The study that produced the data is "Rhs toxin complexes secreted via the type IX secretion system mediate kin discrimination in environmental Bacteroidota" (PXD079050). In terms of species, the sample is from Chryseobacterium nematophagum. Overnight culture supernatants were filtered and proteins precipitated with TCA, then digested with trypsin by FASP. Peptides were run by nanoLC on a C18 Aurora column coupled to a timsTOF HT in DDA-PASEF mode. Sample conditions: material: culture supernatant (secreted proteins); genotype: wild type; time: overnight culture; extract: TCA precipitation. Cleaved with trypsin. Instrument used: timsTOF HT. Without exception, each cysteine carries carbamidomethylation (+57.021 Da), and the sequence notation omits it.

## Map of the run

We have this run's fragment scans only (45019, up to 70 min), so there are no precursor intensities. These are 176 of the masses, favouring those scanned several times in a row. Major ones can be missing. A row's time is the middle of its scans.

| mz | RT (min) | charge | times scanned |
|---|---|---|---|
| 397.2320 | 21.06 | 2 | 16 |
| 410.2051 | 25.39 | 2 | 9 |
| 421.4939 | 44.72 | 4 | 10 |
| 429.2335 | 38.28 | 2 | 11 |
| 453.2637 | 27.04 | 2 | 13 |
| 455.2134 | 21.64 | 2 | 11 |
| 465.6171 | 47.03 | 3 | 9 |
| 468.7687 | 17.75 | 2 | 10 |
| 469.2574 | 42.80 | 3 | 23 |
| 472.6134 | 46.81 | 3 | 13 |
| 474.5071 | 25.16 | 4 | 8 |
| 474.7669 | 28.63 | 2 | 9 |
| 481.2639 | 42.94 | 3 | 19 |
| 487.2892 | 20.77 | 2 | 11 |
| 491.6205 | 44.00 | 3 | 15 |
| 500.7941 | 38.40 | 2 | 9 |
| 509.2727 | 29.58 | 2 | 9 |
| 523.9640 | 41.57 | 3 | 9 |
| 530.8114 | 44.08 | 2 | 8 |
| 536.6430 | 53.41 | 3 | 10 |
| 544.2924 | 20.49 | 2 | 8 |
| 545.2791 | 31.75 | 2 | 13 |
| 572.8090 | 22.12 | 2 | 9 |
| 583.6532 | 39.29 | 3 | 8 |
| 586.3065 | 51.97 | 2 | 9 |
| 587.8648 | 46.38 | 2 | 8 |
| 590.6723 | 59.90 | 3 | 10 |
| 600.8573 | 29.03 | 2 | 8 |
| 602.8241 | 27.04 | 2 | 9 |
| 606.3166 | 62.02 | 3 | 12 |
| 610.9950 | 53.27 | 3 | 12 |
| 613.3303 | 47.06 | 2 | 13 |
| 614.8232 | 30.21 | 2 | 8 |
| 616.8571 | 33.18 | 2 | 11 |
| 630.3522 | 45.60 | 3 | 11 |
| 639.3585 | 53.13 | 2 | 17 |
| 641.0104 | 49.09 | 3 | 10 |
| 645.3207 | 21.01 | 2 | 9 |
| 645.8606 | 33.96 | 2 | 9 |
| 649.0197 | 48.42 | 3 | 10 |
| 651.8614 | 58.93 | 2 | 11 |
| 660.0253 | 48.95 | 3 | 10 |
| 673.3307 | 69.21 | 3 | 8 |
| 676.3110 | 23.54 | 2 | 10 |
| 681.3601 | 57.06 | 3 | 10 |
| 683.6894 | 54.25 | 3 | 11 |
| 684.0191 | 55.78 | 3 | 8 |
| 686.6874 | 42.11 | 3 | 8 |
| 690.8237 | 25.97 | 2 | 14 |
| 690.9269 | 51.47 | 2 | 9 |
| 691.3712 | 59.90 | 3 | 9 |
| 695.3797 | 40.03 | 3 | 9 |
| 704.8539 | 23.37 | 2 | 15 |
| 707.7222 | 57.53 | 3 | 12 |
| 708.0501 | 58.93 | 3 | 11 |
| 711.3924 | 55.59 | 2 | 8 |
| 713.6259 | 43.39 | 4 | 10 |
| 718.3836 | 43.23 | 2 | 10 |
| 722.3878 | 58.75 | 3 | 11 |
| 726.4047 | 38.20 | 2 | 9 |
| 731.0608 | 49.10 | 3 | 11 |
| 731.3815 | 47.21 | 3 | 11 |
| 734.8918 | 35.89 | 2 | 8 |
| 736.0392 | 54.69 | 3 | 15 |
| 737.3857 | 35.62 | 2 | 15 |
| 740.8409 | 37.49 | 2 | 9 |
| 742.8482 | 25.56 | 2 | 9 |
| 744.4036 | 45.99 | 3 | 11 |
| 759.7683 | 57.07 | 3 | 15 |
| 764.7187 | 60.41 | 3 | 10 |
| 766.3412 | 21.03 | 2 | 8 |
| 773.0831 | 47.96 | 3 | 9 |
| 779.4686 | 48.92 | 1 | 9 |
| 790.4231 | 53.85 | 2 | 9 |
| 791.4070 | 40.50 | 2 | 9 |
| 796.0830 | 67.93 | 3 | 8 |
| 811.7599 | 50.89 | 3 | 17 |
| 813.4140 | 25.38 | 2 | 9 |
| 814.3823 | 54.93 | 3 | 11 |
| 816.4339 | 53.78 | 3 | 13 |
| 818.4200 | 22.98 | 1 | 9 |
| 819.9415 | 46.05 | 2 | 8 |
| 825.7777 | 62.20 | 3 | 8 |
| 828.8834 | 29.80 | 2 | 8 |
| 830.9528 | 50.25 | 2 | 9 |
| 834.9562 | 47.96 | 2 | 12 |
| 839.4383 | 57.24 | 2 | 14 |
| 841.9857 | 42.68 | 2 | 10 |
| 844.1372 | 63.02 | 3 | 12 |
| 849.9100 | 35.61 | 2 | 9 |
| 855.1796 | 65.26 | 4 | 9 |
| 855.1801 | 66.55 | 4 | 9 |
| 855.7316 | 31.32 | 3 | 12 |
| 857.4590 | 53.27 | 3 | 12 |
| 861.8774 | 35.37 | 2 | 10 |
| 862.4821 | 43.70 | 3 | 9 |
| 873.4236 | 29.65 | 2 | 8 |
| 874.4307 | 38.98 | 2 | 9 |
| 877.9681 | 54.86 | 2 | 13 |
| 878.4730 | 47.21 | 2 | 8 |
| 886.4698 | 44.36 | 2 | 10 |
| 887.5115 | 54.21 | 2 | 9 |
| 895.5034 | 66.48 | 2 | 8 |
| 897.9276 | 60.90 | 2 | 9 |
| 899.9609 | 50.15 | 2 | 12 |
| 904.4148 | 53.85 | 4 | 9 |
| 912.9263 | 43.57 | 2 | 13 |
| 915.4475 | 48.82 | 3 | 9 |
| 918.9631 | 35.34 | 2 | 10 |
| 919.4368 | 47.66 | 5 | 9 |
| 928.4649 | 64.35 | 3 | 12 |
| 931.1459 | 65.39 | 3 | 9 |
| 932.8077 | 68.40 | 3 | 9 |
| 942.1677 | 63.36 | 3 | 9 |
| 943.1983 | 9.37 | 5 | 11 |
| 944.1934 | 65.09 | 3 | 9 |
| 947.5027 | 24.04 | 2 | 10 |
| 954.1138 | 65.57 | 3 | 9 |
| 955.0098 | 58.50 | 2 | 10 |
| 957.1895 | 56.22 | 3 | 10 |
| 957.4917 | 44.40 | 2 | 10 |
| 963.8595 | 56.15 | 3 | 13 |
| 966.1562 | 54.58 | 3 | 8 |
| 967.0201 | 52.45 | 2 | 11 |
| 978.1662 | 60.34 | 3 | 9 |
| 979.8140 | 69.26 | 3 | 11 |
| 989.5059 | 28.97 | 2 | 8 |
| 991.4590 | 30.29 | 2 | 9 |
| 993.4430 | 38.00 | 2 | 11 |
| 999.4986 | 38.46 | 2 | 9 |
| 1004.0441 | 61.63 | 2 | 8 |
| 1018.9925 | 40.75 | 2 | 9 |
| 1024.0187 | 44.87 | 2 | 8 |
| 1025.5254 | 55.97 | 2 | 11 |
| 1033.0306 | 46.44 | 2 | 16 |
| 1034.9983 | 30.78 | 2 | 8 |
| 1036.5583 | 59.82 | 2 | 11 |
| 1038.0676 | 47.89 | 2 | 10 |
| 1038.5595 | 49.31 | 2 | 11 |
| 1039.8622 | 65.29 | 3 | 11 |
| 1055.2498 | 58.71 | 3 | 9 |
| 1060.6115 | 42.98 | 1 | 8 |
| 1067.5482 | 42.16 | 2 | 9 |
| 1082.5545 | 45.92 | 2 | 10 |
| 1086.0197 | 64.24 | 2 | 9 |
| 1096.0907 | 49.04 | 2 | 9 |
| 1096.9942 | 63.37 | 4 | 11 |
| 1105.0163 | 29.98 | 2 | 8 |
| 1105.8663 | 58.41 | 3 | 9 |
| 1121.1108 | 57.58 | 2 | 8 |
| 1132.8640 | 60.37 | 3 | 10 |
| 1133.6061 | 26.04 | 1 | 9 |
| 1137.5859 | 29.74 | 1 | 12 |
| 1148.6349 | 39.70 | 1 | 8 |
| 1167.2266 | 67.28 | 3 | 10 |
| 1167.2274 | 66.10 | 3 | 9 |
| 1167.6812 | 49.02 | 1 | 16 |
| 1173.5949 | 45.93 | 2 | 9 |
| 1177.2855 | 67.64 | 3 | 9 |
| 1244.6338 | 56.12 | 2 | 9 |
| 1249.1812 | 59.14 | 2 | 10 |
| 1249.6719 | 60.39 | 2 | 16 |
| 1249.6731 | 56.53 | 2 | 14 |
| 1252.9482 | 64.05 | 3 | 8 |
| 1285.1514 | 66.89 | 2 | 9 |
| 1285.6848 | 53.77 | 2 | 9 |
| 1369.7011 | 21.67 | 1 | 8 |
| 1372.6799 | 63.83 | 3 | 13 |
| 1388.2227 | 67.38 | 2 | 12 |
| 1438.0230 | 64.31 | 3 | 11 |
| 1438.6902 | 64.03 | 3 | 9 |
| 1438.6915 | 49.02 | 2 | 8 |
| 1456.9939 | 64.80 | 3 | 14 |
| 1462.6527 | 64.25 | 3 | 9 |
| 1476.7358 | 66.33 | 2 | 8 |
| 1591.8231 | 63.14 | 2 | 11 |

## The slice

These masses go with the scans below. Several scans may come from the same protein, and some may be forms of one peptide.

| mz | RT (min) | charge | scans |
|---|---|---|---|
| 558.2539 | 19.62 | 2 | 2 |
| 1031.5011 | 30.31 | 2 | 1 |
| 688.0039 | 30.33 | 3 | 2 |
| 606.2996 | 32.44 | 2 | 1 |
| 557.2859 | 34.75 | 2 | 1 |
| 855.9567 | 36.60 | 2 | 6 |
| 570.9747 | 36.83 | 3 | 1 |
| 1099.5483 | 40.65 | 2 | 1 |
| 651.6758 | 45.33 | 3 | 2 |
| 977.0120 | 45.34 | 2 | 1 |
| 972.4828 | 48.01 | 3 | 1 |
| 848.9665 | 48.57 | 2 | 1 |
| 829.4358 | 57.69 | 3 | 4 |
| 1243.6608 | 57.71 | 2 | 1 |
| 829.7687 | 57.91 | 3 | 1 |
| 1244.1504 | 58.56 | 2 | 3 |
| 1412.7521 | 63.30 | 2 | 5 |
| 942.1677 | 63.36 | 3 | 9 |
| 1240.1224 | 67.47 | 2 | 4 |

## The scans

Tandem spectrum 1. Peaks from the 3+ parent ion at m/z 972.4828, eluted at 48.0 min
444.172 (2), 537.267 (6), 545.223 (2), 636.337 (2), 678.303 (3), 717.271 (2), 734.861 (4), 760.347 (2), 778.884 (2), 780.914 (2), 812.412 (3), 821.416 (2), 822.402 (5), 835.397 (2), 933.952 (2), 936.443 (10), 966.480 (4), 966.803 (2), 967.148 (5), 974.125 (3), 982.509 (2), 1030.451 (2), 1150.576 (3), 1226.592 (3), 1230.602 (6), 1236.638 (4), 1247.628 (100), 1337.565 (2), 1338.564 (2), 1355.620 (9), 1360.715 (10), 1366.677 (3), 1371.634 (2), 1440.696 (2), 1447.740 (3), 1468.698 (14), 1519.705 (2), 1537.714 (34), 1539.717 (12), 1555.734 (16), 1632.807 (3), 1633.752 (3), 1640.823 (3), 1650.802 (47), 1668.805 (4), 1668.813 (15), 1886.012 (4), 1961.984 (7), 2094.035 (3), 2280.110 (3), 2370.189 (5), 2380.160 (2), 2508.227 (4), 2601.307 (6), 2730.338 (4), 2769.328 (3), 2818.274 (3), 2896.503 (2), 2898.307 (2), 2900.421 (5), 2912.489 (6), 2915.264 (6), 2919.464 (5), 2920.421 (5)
Annotated peaks: b4 = 444.17; y4 = 537.27; b5 = 545.22; y5 = 636.34; b13^2 = 678.30; b7 = 717.27; b14^2 = 734.86; y14^2 = 780.91; y7 = 822.40; b18^2 = 933.95; y8 = 936.44; parent-H2O^3 = 966.48; parent-NH3^3 = 966.80; b10 = 1030.45; y10 = 1150.58; y11-NH3 = 1230.60; y23^2 = 1236.64; y11 = 1247.63; b13-NH3 = 1338.56; b13 = 1355.62; y12 = 1360.72; a14 = 1440.70; y13 = 1447.74; b14 = 1468.70; b15-H2O = 1537.71; b15 = 1555.73; a16 = 1640.82; b16-H2O = 1650.80; b16 = 1668.81; y17 = 1886.01; b19-H2O = 1961.98; b20 = 2094.04; b22 = 2280.11; b24 = 2508.23; y24 = 2601.31; y25 = 2730.34; b26 = 2769.33
Match: NAEETGDNAKPVEISLPTLNGEVENFK (prob. 99%)

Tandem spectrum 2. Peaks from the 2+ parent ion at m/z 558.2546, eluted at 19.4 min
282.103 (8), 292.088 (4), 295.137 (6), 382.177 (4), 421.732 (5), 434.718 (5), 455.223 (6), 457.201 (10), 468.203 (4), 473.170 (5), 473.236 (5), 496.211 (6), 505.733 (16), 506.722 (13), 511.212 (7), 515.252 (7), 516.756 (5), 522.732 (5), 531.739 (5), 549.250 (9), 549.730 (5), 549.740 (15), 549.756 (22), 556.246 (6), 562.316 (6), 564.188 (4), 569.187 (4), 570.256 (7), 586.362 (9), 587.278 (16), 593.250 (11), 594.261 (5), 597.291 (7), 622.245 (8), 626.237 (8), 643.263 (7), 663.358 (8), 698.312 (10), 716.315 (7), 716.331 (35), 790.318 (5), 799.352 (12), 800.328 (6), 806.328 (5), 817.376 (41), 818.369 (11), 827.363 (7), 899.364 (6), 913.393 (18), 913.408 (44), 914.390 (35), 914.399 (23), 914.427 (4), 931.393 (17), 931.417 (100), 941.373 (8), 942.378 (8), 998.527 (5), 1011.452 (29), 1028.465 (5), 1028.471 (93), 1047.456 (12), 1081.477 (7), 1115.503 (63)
Annotated peaks: b4-H2O = 382.18; y7-H2O^2 = 457.20; y3 = 473.24; y8-H2O^2 = 505.73; b5-H2O = 511.21; parent-H2O^2 = 549.25; parent-NH3^2 = 549.74; y4-NH3 = 570.26; y4 = 587.28; b6-NH3 = 626.24; b6 = 643.26; y5-H2O = 698.31; y5 = 716.33; y6-H2O = 799.35; b7 = 806.33; y6 = 817.38; y7-H2O = 913.41; y7-NH3 = 914.39; y7 = 931.42; y8-NH3 = 1011.45; y8 = 1028.47; parent = 1115.50
Match: SPNTENYYK (prob. 99%)

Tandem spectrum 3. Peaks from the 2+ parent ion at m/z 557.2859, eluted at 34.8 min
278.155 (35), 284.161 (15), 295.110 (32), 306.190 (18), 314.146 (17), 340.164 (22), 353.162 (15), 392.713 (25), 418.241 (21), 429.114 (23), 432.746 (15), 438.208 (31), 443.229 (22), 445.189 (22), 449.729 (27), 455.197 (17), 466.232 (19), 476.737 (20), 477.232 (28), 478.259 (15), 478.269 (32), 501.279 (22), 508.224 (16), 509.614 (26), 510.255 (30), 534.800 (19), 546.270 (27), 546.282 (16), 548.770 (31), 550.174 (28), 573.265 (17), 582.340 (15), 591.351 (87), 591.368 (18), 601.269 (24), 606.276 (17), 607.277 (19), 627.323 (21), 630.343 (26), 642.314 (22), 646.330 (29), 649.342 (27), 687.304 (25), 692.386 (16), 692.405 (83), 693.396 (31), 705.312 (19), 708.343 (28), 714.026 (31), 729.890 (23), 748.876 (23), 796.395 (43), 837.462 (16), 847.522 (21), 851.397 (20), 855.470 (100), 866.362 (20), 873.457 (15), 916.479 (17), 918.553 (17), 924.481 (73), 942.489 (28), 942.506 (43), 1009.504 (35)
Annotated peaks: y2 = 278.16; y4 = 478.27; parent-NH3^2 = 548.77; y5 = 591.35; y6 = 692.41; b7-H2O = 705.31; y7-H2O = 837.46; y7 = 855.47; y8-H2O = 924.48; y8 = 942.49
Match: NGSYTLSIMK (prob. 99%)

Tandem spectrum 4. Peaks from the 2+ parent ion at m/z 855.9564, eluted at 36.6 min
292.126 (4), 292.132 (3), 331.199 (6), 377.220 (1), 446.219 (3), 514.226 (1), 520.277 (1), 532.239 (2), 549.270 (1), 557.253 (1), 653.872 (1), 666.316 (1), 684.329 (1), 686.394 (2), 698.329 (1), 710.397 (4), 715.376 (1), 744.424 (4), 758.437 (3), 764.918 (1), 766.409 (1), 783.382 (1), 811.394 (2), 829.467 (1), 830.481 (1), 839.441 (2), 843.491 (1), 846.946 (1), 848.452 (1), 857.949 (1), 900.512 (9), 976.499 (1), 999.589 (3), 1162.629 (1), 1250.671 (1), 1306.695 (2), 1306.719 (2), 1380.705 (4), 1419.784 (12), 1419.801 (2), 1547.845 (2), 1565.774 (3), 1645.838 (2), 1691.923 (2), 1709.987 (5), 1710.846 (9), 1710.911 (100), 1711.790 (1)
Annotated peaks: b2 = 292.13; y3 = 331.20; a3 = 377.22; y4 = 446.22; b5-NH3 = 532.24; b5 = 549.27; y14^2 = 710.40; y7 = 744.42; b7 = 811.39; y8 = 843.49; parent-H2O^2 = 846.95; y9 = 900.51; y10 = 999.59; y11 = 1162.63; y13 = 1306.70; b13 = 1380.71; y14 = 1419.78; y15 = 1547.85; parent = 1710.91
Match: YQLGSYVGVGIKDPSK (prob. 99%)

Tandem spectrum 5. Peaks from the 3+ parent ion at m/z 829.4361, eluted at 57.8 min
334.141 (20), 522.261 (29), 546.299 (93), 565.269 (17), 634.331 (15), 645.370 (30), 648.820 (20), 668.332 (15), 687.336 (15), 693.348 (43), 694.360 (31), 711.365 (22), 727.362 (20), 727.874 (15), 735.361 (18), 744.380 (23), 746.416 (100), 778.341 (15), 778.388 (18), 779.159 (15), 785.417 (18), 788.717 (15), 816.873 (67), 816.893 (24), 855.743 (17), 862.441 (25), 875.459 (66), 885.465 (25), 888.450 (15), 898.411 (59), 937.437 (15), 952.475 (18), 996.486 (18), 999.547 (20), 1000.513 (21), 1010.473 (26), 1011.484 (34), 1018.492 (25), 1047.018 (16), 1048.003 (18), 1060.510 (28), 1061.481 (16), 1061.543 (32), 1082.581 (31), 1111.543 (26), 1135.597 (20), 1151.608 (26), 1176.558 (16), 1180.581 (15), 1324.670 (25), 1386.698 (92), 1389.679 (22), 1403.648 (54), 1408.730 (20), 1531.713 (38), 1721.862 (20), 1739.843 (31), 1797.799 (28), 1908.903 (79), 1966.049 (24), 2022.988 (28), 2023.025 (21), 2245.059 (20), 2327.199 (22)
Annotated peaks: y9-H2O^2 = 522.26; y5 = 546.30; y6 = 645.37; y13^2 = 744.38; y7 = 746.42; b8 = 785.42; y8 = 875.46; b10 = 999.55; y9 = 1061.54; b11-H2O = 1082.58; y10 = 1176.56; y12 = 1386.70; b14-NH3 = 1408.73
Match: LSSVLNGNLTTPLDWETVSNVAR (prob. 90%)

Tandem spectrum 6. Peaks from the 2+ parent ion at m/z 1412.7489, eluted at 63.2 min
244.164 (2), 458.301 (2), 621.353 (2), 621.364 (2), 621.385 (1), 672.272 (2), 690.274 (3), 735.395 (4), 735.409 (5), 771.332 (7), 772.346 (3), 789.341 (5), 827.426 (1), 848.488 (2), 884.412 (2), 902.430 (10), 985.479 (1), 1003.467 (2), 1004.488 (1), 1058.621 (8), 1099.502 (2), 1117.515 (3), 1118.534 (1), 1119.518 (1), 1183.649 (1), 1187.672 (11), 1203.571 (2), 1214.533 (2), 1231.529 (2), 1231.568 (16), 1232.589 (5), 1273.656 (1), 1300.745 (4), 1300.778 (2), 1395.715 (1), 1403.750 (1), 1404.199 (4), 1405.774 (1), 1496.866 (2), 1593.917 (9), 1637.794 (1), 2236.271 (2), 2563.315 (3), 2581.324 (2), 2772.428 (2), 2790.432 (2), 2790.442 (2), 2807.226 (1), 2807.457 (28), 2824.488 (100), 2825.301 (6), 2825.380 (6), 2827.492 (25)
Annotated peaks: y2 = 244.16; y4 = 458.30; y5 = 621.36; b6-H2O = 672.27; b6 = 690.27; y6 = 735.41; b7-H2O = 771.33; b7 = 789.34; y7 = 848.49; b8-H2O = 884.41; b8 = 902.43; b9-H2O = 985.48; b9 = 1003.47; y9 = 1058.62; b10-H2O = 1099.50; b10 = 1117.52; y10 = 1187.67; a11 = 1203.57; b11-NH3 = 1214.53; b11 = 1231.57; y11 = 1300.75; parent-H2O^2 = 1403.75; y13 = 1496.87; y14 = 1593.92; b15 = 1637.79; y20 = 2236.27; b23-H2O = 2563.32; b23 = 2581.32; parent = 2824.49
Match: DCLAETVITNNPPVIEPLINYTIPK (prob. 99%)

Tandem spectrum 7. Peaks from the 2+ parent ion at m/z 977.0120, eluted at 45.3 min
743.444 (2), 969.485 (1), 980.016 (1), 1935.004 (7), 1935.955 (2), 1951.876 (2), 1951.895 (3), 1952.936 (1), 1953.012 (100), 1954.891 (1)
Annotated peaks: y6 = 743.44; parent = 1953.01
Match: SPNTENYYKLDLNLIR (prob. 60%)

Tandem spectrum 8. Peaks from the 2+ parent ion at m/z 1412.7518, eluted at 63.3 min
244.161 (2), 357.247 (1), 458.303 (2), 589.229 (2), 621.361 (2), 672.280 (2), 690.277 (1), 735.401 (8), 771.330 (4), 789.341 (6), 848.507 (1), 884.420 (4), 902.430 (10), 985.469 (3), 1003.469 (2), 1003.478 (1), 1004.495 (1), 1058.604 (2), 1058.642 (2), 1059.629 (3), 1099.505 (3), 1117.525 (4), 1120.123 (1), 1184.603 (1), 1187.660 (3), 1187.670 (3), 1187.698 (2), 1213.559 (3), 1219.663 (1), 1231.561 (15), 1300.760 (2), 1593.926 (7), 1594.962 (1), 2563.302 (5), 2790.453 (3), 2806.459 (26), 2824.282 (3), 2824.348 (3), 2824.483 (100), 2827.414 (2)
Same precursor as scan 6 and at about the same time. Shared peaks include scan 6's y2, y4, y5, y6, y9, y10, y11 and y14.
Annotated peaks: y2 = 244.16; y3 = 357.25; y4 = 458.30; b5 = 589.23; y5 = 621.36; b6 = 690.28; y6 = 735.40; b7-H2O = 771.33; b7 = 789.34; b8-H2O = 884.42; b8 = 902.43; b9-H2O = 985.47; b9 = 1003.48; y9 = 1058.64; b10-H2O = 1099.51; b10 = 1117.53; y10 = 1187.67; b11-H2O = 1213.56; b11 = 1231.56; y11 = 1300.76; y14 = 1593.93; b23-H2O = 2563.30; parent = 2824.48
Match: DCLAETVITNNPPVIEPLINYTIPK (prob. 99%)

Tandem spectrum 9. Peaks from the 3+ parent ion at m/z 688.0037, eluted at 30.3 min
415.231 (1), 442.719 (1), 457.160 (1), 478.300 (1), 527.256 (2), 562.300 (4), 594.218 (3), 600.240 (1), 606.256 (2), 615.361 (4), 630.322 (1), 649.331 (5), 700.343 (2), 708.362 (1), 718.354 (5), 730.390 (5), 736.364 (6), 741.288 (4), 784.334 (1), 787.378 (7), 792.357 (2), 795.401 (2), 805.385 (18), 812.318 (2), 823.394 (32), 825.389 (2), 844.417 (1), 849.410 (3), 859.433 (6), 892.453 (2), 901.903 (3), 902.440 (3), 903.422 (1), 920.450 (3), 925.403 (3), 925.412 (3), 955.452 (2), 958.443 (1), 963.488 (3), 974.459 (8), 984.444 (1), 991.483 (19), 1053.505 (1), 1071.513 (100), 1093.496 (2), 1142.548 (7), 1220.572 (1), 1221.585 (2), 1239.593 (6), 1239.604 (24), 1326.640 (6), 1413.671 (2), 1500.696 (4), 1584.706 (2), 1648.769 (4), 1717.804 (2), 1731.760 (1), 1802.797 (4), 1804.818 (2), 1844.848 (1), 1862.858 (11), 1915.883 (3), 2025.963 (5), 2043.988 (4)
Annotated peaks: b5 = 415.23; PDED internal = 457.16; y4 = 478.30; y9-H2O^2 = 527.26; b6 = 562.30; PDEDH internal = 594.22; y5 = 615.36; b7 = 649.33; b8-H2O = 718.35; y6 = 730.39; b8 = 736.36; PDEDHF internal = 741.29; b16-NH3^2 = 784.33; a9 = 795.40; b9-H2O = 805.39; b9 = 823.39; y7 = 859.43; a10 = 892.45; b18^2 = 901.90; b10-H2O = 902.44; y17^2 = 903.42; b10 = 920.45; b19^2 = 958.44; a11 = 963.49; y8 = 974.46; b11 = 991.48; y9-H2O = 1053.51; y9 = 1071.51; y10 = 1142.55; y11-H2O = 1221.59; y11 = 1239.60; y12 = 1326.64; y13 = 1413.67; y14 = 1500.70; b16 = 1584.71; b17 = 1731.76; b18 = 1802.80; y18-H2O = 1844.85; y18 = 1862.86; b19 = 1915.88
Match: AKGSAFSSSPAPDEDHFAIK (prob. 99%)

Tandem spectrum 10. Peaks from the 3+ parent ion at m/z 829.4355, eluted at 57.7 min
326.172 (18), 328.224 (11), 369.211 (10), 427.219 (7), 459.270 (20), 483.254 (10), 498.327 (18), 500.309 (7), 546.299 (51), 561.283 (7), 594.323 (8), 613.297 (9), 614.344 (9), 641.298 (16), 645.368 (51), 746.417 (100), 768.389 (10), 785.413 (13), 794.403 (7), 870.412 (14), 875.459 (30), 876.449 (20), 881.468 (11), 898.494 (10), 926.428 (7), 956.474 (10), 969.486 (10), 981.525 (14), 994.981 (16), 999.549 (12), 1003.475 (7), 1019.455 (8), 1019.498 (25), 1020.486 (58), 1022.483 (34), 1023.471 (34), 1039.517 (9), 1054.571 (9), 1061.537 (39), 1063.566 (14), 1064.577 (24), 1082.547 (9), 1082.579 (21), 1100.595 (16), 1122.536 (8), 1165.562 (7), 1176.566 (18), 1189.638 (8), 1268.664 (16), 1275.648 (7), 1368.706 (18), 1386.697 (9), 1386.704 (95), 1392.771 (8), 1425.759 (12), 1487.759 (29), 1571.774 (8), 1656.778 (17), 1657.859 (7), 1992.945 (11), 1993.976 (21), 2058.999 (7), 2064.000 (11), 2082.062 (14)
The same precursor as scan 5 and at about the same time. The peaks in common include scan 5's b10, y5, y6, y7, y8, y9, y10 and y12.
Annotated peaks: PLD internal = 326.17; b4-H2O = 369.21; TPLD internal = 427.22; y4 = 459.27; b5 = 500.31; y5 = 546.30; b6 = 614.34; PLDWE internal = 641.30; y6 = 645.37; y7 = 746.42; b8-NH3 = 768.39; b8 = 785.41; y8 = 875.46; b9-NH3 = 881.47; b9 = 898.49; b10 = 999.55; y9 = 1061.54; b11-H2O = 1082.58; b11 = 1100.60; y10 = 1176.57; y12-H2O = 1368.71; y12 = 1386.70; b14 = 1425.76; y13 = 1487.76; y14-NH3 = 1571.77; y19-H2O = 2082.06
Match: LSSVLNGNLTTPLDWETVSNVAR (prob. 99%)
Likely interfering peptide: TLIVAPQTAGCVGVVPM(+15.99)QCLQVK, charge 3, m/z 829.10; its peaks: b3 = 328.22; b5 = 498.33; y8 = 1019.50; b13 = 1268.66

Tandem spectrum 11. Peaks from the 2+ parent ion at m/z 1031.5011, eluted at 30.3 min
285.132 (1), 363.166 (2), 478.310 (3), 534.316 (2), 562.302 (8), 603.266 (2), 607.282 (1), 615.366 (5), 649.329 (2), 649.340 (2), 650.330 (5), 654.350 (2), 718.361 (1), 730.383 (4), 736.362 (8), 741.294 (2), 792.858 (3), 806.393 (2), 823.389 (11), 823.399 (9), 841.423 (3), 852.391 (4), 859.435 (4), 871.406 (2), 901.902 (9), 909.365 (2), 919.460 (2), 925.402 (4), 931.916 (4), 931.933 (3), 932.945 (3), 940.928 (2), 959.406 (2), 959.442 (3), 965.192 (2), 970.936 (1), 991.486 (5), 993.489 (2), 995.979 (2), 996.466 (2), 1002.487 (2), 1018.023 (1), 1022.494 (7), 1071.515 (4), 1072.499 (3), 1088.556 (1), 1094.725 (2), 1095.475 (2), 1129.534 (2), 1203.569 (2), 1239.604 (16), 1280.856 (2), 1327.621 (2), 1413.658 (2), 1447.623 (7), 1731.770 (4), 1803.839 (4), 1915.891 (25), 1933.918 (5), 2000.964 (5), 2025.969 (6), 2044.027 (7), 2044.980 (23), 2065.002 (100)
The same neutral mass as scan 9, at another charge and at about the same time. Recurring here: that scan's b19, y4, y5, y6, y7, y9, y11 and y13.
Annotated peaks: GSAF internal = 363.17; y4 = 478.31; b6 = 562.30; y5 = 615.37; b7 = 649.33; b8-H2O = 718.36; y6 = 730.38; b8 = 736.36; b16^2 = 792.86; b9 = 823.40; y7-H2O = 841.42; y7 = 859.44; b18^2 = 901.90; y18^2 = 931.93; b11 = 991.49; y19^2 = 995.98; parent-H2O^2 = 1022.49; y9 = 1071.52; b12 = 1088.56; b13 = 1203.57; y11 = 1239.60; y13 = 1413.66; b15 = 1447.62; b17 = 1731.77; b19 = 1915.89
Match: AKGSAFSSSPAPDEDHFAIK (prob. 99%)

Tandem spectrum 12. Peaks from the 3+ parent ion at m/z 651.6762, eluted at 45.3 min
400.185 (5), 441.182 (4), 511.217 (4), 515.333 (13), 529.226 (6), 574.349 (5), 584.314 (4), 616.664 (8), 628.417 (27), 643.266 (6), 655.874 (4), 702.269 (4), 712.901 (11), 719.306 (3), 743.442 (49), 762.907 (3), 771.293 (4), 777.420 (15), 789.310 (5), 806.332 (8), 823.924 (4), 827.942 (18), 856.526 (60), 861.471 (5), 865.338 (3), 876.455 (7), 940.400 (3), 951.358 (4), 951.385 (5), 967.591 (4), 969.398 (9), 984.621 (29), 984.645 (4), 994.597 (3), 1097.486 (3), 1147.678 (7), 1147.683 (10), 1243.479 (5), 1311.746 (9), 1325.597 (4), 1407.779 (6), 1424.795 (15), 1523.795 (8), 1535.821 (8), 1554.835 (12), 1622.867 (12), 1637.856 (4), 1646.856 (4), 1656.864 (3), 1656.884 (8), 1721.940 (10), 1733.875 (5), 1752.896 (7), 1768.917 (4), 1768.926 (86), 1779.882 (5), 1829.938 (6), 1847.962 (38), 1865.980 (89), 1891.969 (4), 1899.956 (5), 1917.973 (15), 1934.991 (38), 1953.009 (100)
Against scan 2, this peptide measures about 837.51 Da heavier. Shared peaks include that scan's b6 and b7. Moved by the same mass: scan 2's y4 to 1424.80 (y11 here), y7 to 1768.93 (y14 here), y8 to 1865.98 (y15 here).
Annotated peaks: b4 = 400.19; b5-H2O = 511.22; y4 = 515.33; b5 = 529.23; y9^2 = 574.35; y5 = 628.42; b6 = 643.27; y10^2 = 655.87; y11^2 = 712.90; y6 = 743.44; y12^2 = 777.42; b7-NH3 = 789.31; b7 = 806.33; y13^2 = 827.94; y7 = 856.53; y14-NH3^2 = 876.46; b8-H2O = 951.39; y8-NH3 = 967.59; b8 = 969.40; y8 = 984.62; b9 = 1097.49; y9 = 1147.68; b11 = 1325.60; y11-NH3 = 1407.78; y11 = 1424.80; y12-H2O = 1535.82; y13-NH3 = 1637.86; y14 = 1768.93; y15-H2O = 1847.96; y15 = 1865.98; parent = 1953.01
Match: SPNTENYYKLDLNLIR (prob. 99%)

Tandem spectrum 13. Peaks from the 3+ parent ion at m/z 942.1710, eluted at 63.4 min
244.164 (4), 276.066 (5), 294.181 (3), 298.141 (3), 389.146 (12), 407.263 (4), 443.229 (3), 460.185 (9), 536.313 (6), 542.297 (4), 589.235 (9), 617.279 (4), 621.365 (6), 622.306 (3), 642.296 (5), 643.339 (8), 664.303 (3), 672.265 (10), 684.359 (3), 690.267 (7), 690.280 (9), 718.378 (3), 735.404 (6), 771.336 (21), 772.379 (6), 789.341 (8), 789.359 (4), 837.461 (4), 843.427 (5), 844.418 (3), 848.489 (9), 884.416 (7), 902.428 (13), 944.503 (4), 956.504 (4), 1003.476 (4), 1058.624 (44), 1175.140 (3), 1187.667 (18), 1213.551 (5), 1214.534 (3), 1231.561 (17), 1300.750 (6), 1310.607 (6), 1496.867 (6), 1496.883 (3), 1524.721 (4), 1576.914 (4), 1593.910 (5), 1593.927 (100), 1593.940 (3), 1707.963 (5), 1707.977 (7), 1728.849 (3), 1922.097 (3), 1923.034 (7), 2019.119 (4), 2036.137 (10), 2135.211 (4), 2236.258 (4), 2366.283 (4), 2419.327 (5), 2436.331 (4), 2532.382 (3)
Same neutral mass as scan 8, in a different charge state and at about the same time. Shared peaks include that scan's b11, y2, y5, y6, y9, y10, y11 and y14.
Annotated peaks: y2 = 244.16; b2 = 276.07; PPV internal = 294.18; b3 = 389.15; PPVI internal = 407.26; b4 = 460.19; b5 = 589.24; y5 = 621.37; b6-H2O = 672.27; b6 = 690.28; y6-NH3 = 718.38; y6 = 735.40; b7-H2O = 771.34; b7 = 789.34; y7 = 848.49; b8-H2O = 884.42; b8 = 902.43; b9 = 1003.48; y9 = 1058.62; y10 = 1187.67; b11-H2O = 1213.55; b11-NH3 = 1214.53; b11 = 1231.56; y11 = 1300.75; b12-H2O = 1310.61; y13 = 1496.87; b14 = 1524.72; y14-NH3 = 1576.91; y14 = 1593.93; y15 = 1707.96; y17 = 1923.03; y18-NH3 = 2019.12; y18 = 2036.14; y19 = 2135.21; y20 = 2236.26; y22-NH3 = 2419.33; y22 = 2436.33; y23-NH3 = 2532.38
Match: DCLAETVITNNPPVIEPLINYTIPK (prob. 99%)

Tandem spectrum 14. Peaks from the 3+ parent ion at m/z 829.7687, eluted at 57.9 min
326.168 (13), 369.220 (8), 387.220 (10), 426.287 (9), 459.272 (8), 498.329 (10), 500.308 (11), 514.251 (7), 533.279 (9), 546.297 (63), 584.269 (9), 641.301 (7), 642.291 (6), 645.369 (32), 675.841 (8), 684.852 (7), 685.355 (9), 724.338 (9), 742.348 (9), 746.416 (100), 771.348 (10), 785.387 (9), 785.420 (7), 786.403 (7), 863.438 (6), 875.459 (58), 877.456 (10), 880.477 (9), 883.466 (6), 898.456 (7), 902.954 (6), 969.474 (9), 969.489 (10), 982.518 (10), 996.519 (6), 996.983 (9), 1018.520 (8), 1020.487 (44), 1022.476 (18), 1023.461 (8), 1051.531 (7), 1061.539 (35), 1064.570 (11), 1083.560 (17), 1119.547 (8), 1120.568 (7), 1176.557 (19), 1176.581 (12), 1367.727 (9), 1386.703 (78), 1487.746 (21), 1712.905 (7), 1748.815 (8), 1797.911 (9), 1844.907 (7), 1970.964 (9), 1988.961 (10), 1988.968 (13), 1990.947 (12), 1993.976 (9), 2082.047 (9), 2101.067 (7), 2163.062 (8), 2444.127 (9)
Relative to scan 5, this peptide measures about 1.00 Da heavier. Shared peaks include that scan's y5, y6, y7, y8, y9, y10 and y12. Moved by the same mass: scan 5's b8 to 786.40.
Annotated peaks: PLD internal = 326.17; b4-H2O = 369.22; b4 = 387.22; y4 = 459.27; b5 = 500.31; y5 = 546.30; y6 = 645.37; y12-H2O^2 = 684.85; y12-H2O^2 M+1 = 685.36; y7 = 746.42; b8 = 786.40; y8 = 875.46; b10-H2O = 982.52; y9 = 1061.54; b11-H2O = 1083.56; y10 = 1176.56; y12 = 1386.70; y13 = 1487.75; y16-H2O = 1797.91; y18-NH3 = 1970.96; y19 = 2101.07
Match: LSSVLN(+0.98)GNLTTPLDWETVSNVAR (prob. 70%); alternatively LSSVLNGN(+0.98)LTTPLDWETVSNVAR (prob. 15%); alternatively LSSVLNGNLTTPLDWETVSNVAR at M+1 (prob. 10%)

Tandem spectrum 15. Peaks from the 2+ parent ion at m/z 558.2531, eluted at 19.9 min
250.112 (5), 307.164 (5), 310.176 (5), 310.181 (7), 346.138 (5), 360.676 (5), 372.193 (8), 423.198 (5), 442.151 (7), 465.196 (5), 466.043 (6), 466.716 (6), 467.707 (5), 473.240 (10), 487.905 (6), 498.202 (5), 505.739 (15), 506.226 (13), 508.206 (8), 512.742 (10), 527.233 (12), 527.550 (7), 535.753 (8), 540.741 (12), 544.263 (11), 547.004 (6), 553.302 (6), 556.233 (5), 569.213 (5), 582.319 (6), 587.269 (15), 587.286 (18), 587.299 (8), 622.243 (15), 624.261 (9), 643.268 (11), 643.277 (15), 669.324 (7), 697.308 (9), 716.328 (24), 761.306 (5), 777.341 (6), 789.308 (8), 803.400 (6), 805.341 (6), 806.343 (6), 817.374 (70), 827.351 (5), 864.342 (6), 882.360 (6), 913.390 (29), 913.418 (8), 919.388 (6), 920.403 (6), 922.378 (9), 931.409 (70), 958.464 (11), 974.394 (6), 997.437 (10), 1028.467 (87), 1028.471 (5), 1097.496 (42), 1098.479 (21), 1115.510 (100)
Same precursor as scan 2. The peaks in common include that scan's b6, b7, y3, y4, y5, y6, y7 and y8.
Annotated peaks: y2 = 310.18; y3 = 473.24; y8-H2O^2 = 505.74; y8-NH3^2 = 506.23; TENY internal = 508.21; PNTEN internal = 556.23; y4 = 587.29; b6 = 643.27; y5 = 716.33; b7-NH3 = 789.31; b7 = 806.34; y6 = 817.37; y7-H2O = 913.42; y7 = 931.41; y8 = 1028.47
Match: SPNTENYYK (prob. 99%)

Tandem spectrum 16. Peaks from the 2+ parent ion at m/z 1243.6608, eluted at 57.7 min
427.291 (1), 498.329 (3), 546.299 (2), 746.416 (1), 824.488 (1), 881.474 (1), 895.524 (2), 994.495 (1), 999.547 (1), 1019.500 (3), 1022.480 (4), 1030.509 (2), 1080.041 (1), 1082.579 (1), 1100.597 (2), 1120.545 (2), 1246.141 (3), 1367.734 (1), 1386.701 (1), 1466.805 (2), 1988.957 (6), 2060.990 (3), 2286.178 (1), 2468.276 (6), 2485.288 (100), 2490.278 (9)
The same neutral mass as scan 5, in a different charge state and at about the same time. The peaks in common include that scan's b10, y5, y7 and y12.
Annotated peaks: y5 = 546.30; y7 = 746.42; b9-NH3 = 881.47; b10 = 999.55; b11-H2O = 1082.58; b11 = 1100.60; y12 = 1386.70; y21 = 2286.18
Match: LSSVLNGNLTTPLDWETVSNVAR (prob. 60%)
Likely interfering peptide: TLIVAPQTAGCVGVVPM(+15.99)QCLQVK, charge 2, m/z 1243.15; its peaks: b4 = 427.29; b5 = 498.33; b8 = 824.49; b9 = 895.52; y8 = 1019.50; b14 = 1367.73; b15 = 1466.81

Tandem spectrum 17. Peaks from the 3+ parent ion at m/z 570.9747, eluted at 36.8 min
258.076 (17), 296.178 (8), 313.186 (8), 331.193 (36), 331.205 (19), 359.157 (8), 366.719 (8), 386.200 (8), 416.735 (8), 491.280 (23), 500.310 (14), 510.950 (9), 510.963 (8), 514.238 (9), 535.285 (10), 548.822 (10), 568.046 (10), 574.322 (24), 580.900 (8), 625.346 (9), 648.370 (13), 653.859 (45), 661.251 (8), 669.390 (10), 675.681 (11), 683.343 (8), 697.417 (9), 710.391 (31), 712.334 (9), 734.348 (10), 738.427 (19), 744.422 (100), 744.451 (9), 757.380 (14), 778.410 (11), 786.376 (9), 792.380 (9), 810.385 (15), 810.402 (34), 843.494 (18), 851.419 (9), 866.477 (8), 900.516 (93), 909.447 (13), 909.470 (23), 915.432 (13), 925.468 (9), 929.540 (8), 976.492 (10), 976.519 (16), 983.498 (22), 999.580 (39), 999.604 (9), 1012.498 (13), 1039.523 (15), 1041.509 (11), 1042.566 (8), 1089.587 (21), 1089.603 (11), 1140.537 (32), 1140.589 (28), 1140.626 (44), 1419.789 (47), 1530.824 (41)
Same neutral mass as scan 4, in a different charge state and at about the same time. The peaks in common include scan 4's y3, y7, y8, y9, y10, y14 and y14^2.
Annotated peaks: y3-H2O = 313.19; y3 = 331.19; y10-H2O^2 = 491.28; y5 = 574.32; y12^2 = 625.35; y13^2 = 653.86; y6-H2O = 669.39; y14^2 = 710.39; b6 = 712.33; y7 = 744.42; y8 = 843.49; y9 = 900.52; y10 = 999.58; y14 = 1419.79; y15-NH3 = 1530.82
Match: YQLGSYVGVGIKDPSK (prob. 99%)

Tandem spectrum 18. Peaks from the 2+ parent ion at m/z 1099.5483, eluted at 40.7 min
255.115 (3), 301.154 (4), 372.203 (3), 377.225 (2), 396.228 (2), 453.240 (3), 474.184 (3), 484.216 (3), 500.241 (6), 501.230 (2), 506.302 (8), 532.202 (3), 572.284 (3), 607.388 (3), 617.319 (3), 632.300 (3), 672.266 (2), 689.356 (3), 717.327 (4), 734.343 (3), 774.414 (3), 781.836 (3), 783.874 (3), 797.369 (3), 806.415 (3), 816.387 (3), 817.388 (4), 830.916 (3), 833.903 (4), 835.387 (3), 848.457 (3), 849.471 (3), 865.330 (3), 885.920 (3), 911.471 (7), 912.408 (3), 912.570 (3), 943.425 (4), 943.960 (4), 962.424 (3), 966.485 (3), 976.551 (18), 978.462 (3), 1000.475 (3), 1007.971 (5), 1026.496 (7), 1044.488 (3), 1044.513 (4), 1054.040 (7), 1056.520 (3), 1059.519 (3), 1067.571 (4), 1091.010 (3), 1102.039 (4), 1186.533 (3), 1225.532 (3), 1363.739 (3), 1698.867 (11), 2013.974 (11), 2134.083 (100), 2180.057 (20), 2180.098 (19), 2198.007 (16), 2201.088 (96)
Annotated peaks: b5 = 500.24; y4 = 506.30; b7 = 734.34; b14^2 = 797.37; y13^2 = 806.42; b8-H2O = 817.39; b8 = 835.39; y7 = 848.46; y8 = 976.55; b18^2 = 1026.50; y14 = 1698.87; y17 = 2013.97
Match: IAEGESFTCNIKENVLM(+15.99)VK (prob. 99%)

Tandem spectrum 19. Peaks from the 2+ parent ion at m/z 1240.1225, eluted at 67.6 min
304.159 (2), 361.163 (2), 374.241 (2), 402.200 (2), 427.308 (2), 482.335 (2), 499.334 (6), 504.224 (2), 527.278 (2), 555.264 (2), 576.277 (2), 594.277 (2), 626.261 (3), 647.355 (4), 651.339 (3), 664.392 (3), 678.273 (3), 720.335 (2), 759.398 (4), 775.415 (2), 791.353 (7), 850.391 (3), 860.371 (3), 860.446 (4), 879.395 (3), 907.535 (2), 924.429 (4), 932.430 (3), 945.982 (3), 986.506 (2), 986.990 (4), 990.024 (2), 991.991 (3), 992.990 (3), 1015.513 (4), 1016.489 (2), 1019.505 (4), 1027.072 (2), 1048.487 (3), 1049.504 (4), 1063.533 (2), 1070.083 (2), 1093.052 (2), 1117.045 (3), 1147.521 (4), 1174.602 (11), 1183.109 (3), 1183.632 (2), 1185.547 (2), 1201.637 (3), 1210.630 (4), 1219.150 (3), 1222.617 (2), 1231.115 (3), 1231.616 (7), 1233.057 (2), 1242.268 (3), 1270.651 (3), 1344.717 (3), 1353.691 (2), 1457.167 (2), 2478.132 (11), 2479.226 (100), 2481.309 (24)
Annotated peaks: y2 = 304.16; b6 = 678.27; y6 = 759.40; b7 = 791.35; b8-H2O = 860.37; y7 = 860.45; b10 = 1048.49; y10 = 1174.60; parent-H2O^2 = 1231.12; parent-NH3^2 = 1231.62; y12 = 1344.72; parent = 2479.23
Match: SSDTTWLSAVSAVNSLTLNDLER (prob. 90%)

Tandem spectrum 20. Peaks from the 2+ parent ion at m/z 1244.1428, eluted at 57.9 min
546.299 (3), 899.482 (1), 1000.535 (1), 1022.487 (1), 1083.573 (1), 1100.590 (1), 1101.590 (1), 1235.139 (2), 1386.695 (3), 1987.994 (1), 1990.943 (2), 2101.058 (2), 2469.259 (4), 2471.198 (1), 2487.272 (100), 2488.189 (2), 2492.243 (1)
Compared with scan 5, this peptide measures about 0.98 Da heavier. Shared peaks include scan 5's y5 and y12. Shifted by that mass: that scan's b10 to 1000.54.
Annotated peaks: y5 = 546.30; b9 = 899.48; b10 = 1000.54; b11-H2O = 1083.57; b11 = 1101.59; parent-H2O^2 = 1235.14; y12 = 1386.70; y18 = 1987.99; y19 = 2101.06; parent = 2487.27
Match: LSSVLN(+0.98)GNLTTPLDWETVSNVAR (prob. 75%); alternatively LSSVLNGN(+0.98)LTTPLDWETVSNVAR (prob. 10%)

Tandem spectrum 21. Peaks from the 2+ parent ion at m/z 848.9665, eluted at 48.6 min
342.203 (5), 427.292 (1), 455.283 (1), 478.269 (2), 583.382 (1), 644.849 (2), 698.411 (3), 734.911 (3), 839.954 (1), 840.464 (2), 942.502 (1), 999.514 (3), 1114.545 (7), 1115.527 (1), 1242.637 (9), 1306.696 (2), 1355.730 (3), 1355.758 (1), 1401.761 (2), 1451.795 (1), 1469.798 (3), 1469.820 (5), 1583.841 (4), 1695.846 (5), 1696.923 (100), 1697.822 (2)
Annotated peaks: b3 = 342.20; a4 = 427.29; b4 = 455.28; y4 = 478.27; b5 = 583.38; b12-H2O^2 = 644.85; b6 = 698.41; y13^2 = 734.91; parent-H2O^2 = 839.95; parent-NH3^2 = 840.46; y8 = 942.50; y9 = 999.51; y10 = 1114.55; y11 = 1242.64; b12 = 1306.70; y12 = 1355.73; b13-H2O = 1401.76; y13-NH3 = 1451.80; y14 = 1583.84; parent = 1696.92
Match: IDLLKN(+0.98)GSYTLSIMK (prob. 99%)

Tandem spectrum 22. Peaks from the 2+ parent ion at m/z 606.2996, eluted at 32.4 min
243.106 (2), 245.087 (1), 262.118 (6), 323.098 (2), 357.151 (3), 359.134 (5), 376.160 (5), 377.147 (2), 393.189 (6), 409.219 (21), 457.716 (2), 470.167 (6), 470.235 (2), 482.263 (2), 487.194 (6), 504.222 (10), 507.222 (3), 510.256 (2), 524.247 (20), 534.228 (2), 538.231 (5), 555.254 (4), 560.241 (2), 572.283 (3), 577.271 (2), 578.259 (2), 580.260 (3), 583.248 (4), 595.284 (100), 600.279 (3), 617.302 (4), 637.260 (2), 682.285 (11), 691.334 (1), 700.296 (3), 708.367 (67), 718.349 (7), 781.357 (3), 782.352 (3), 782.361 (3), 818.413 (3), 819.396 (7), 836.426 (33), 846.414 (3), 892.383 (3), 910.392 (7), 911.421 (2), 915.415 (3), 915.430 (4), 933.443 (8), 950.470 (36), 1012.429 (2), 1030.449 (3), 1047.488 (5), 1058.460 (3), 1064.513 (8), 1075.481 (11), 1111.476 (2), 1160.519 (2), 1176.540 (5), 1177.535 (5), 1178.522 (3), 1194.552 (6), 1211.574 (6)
Annotated peaks: b2 = 262.12; NNQ internal = 357.15; b3-NH3 = 359.13; b3 = 376.16; y3 = 409.22; NNQI internal = 470.24; b4-NH3 = 487.19; b4 = 504.22; y4-NH3 = 507.22; y4 = 524.25; y5-H2O = 577.27; y5-NH3 = 578.26; y5 = 595.28; b5-NH3 = 600.28; b5 = 617.30; y6-NH3 = 691.33; y6 = 708.37; y7-H2O = 818.41; y7-NH3 = 819.40; y7 = 836.43; y8-NH3 = 933.44; y8 = 950.47; y9-NH3 = 1047.49; y9 = 1064.51; parent = 1211.57
Match: FNNQIADFSR (prob. 99%)

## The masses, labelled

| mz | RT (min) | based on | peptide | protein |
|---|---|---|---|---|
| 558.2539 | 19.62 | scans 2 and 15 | SPNTENYYK | T9SS C-terminal target domain-containing protein (A0A3M7L7U5) |
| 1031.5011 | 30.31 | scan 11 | AKGSAFSSSPAPDEDHFAIK | T9SS C-terminal target domain-containing protein (A0A3M7L7U5) |
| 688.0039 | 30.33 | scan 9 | AKGSAFSSSPAPDEDHFAIK | T9SS C-terminal target domain-containing protein (A0A3M7L7U5) |
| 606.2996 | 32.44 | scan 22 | FNNQIADFSR | T9SS C-terminal target domain-containing protein (A0A3M7L7U5) |
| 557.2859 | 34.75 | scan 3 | NGSYTLSIMK | T9SS C-terminal target domain-containing protein (A0A3M7L7U5) |
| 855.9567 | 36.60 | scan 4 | YQLGSYVGVGIKDPSK | T9SS C-terminal target domain-containing protein (A0A3M7L7U5) |
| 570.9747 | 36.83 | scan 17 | YQLGSYVGVGIKDPSK | T9SS C-terminal target domain-containing protein (A0A3M7L7U5) |
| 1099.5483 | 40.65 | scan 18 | IAEGESFTCNIKENVLM(+15.99)VK | T9SS C-terminal target domain-containing protein (A0A3M7L7U5) |
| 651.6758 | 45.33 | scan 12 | SPNTENYYKLDLNLIR | T9SS C-terminal target domain-containing protein (A0A3M7L7U5) |
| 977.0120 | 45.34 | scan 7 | SPNTENYYKLDLNLIR (uncertain) | T9SS C-terminal target domain-containing protein (A0A3M7L7U5), if the peptide is right |
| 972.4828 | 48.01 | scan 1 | NAEETGDNAKPVEISLPTLNGEVENFK | T9SS C-terminal target domain-containing protein (A0A3M7L7U5) |
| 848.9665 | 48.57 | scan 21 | IDLLKN(+0.98)GSYTLSIMK | T9SS C-terminal target domain-containing protein (A0A3M7L7U5) |
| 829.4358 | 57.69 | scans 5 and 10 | LSSVLNGNLTTPLDWETVSNVAR | T9SS C-terminal target domain-containing protein (A0A3M7L7U5) |
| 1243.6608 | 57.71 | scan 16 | LSSVLNGNLTTPLDWETVSNVAR (uncertain) | T9SS C-terminal target domain-containing protein (A0A3M7L7U5), if the peptide is right |
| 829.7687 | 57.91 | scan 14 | LSSVLN(+0.98)GNLTTPLDWETVSNVAR (modification uncertain) | T9SS C-terminal target domain-containing protein (A0A3M7L7U5) |
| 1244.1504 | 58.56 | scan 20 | LSSVLN(+0.98)GNLTTPLDWETVSNVAR (site uncertain) | T9SS C-terminal target domain-containing protein (A0A3M7L7U5) |
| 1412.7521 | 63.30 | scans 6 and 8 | DCLAETVITNNPPVIEPLINYTIPK | T9SS C-terminal target domain-containing protein (A0A3M7L7U5) |
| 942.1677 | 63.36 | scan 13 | DCLAETVITNNPPVIEPLINYTIPK | T9SS C-terminal target domain-containing protein (A0A3M7L7U5) |
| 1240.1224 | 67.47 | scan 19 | SSDTTWLSAVSAVNSLTLNDLER | T9SS C-terminal target domain-containing protein (A0A3M7L7U5) |

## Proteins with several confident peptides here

- Scans 1, 2, 3, 4, 5, 6, 8, 9, 10, 11, 12, 13, 14, 15, 17, 18, 19, 20, 21 and 22: 12 peptides of T9SS C-terminal target domain-containing protein (D1632_17435, A0A3M7L7U5). These scans cover residues 30-45, 50-76, 91-106, 147-165, 177-186, 316-335, 405-429, 490-512, 678-700 and 771-785 of its 965 residues. Scans 7 and 16 may belong here too.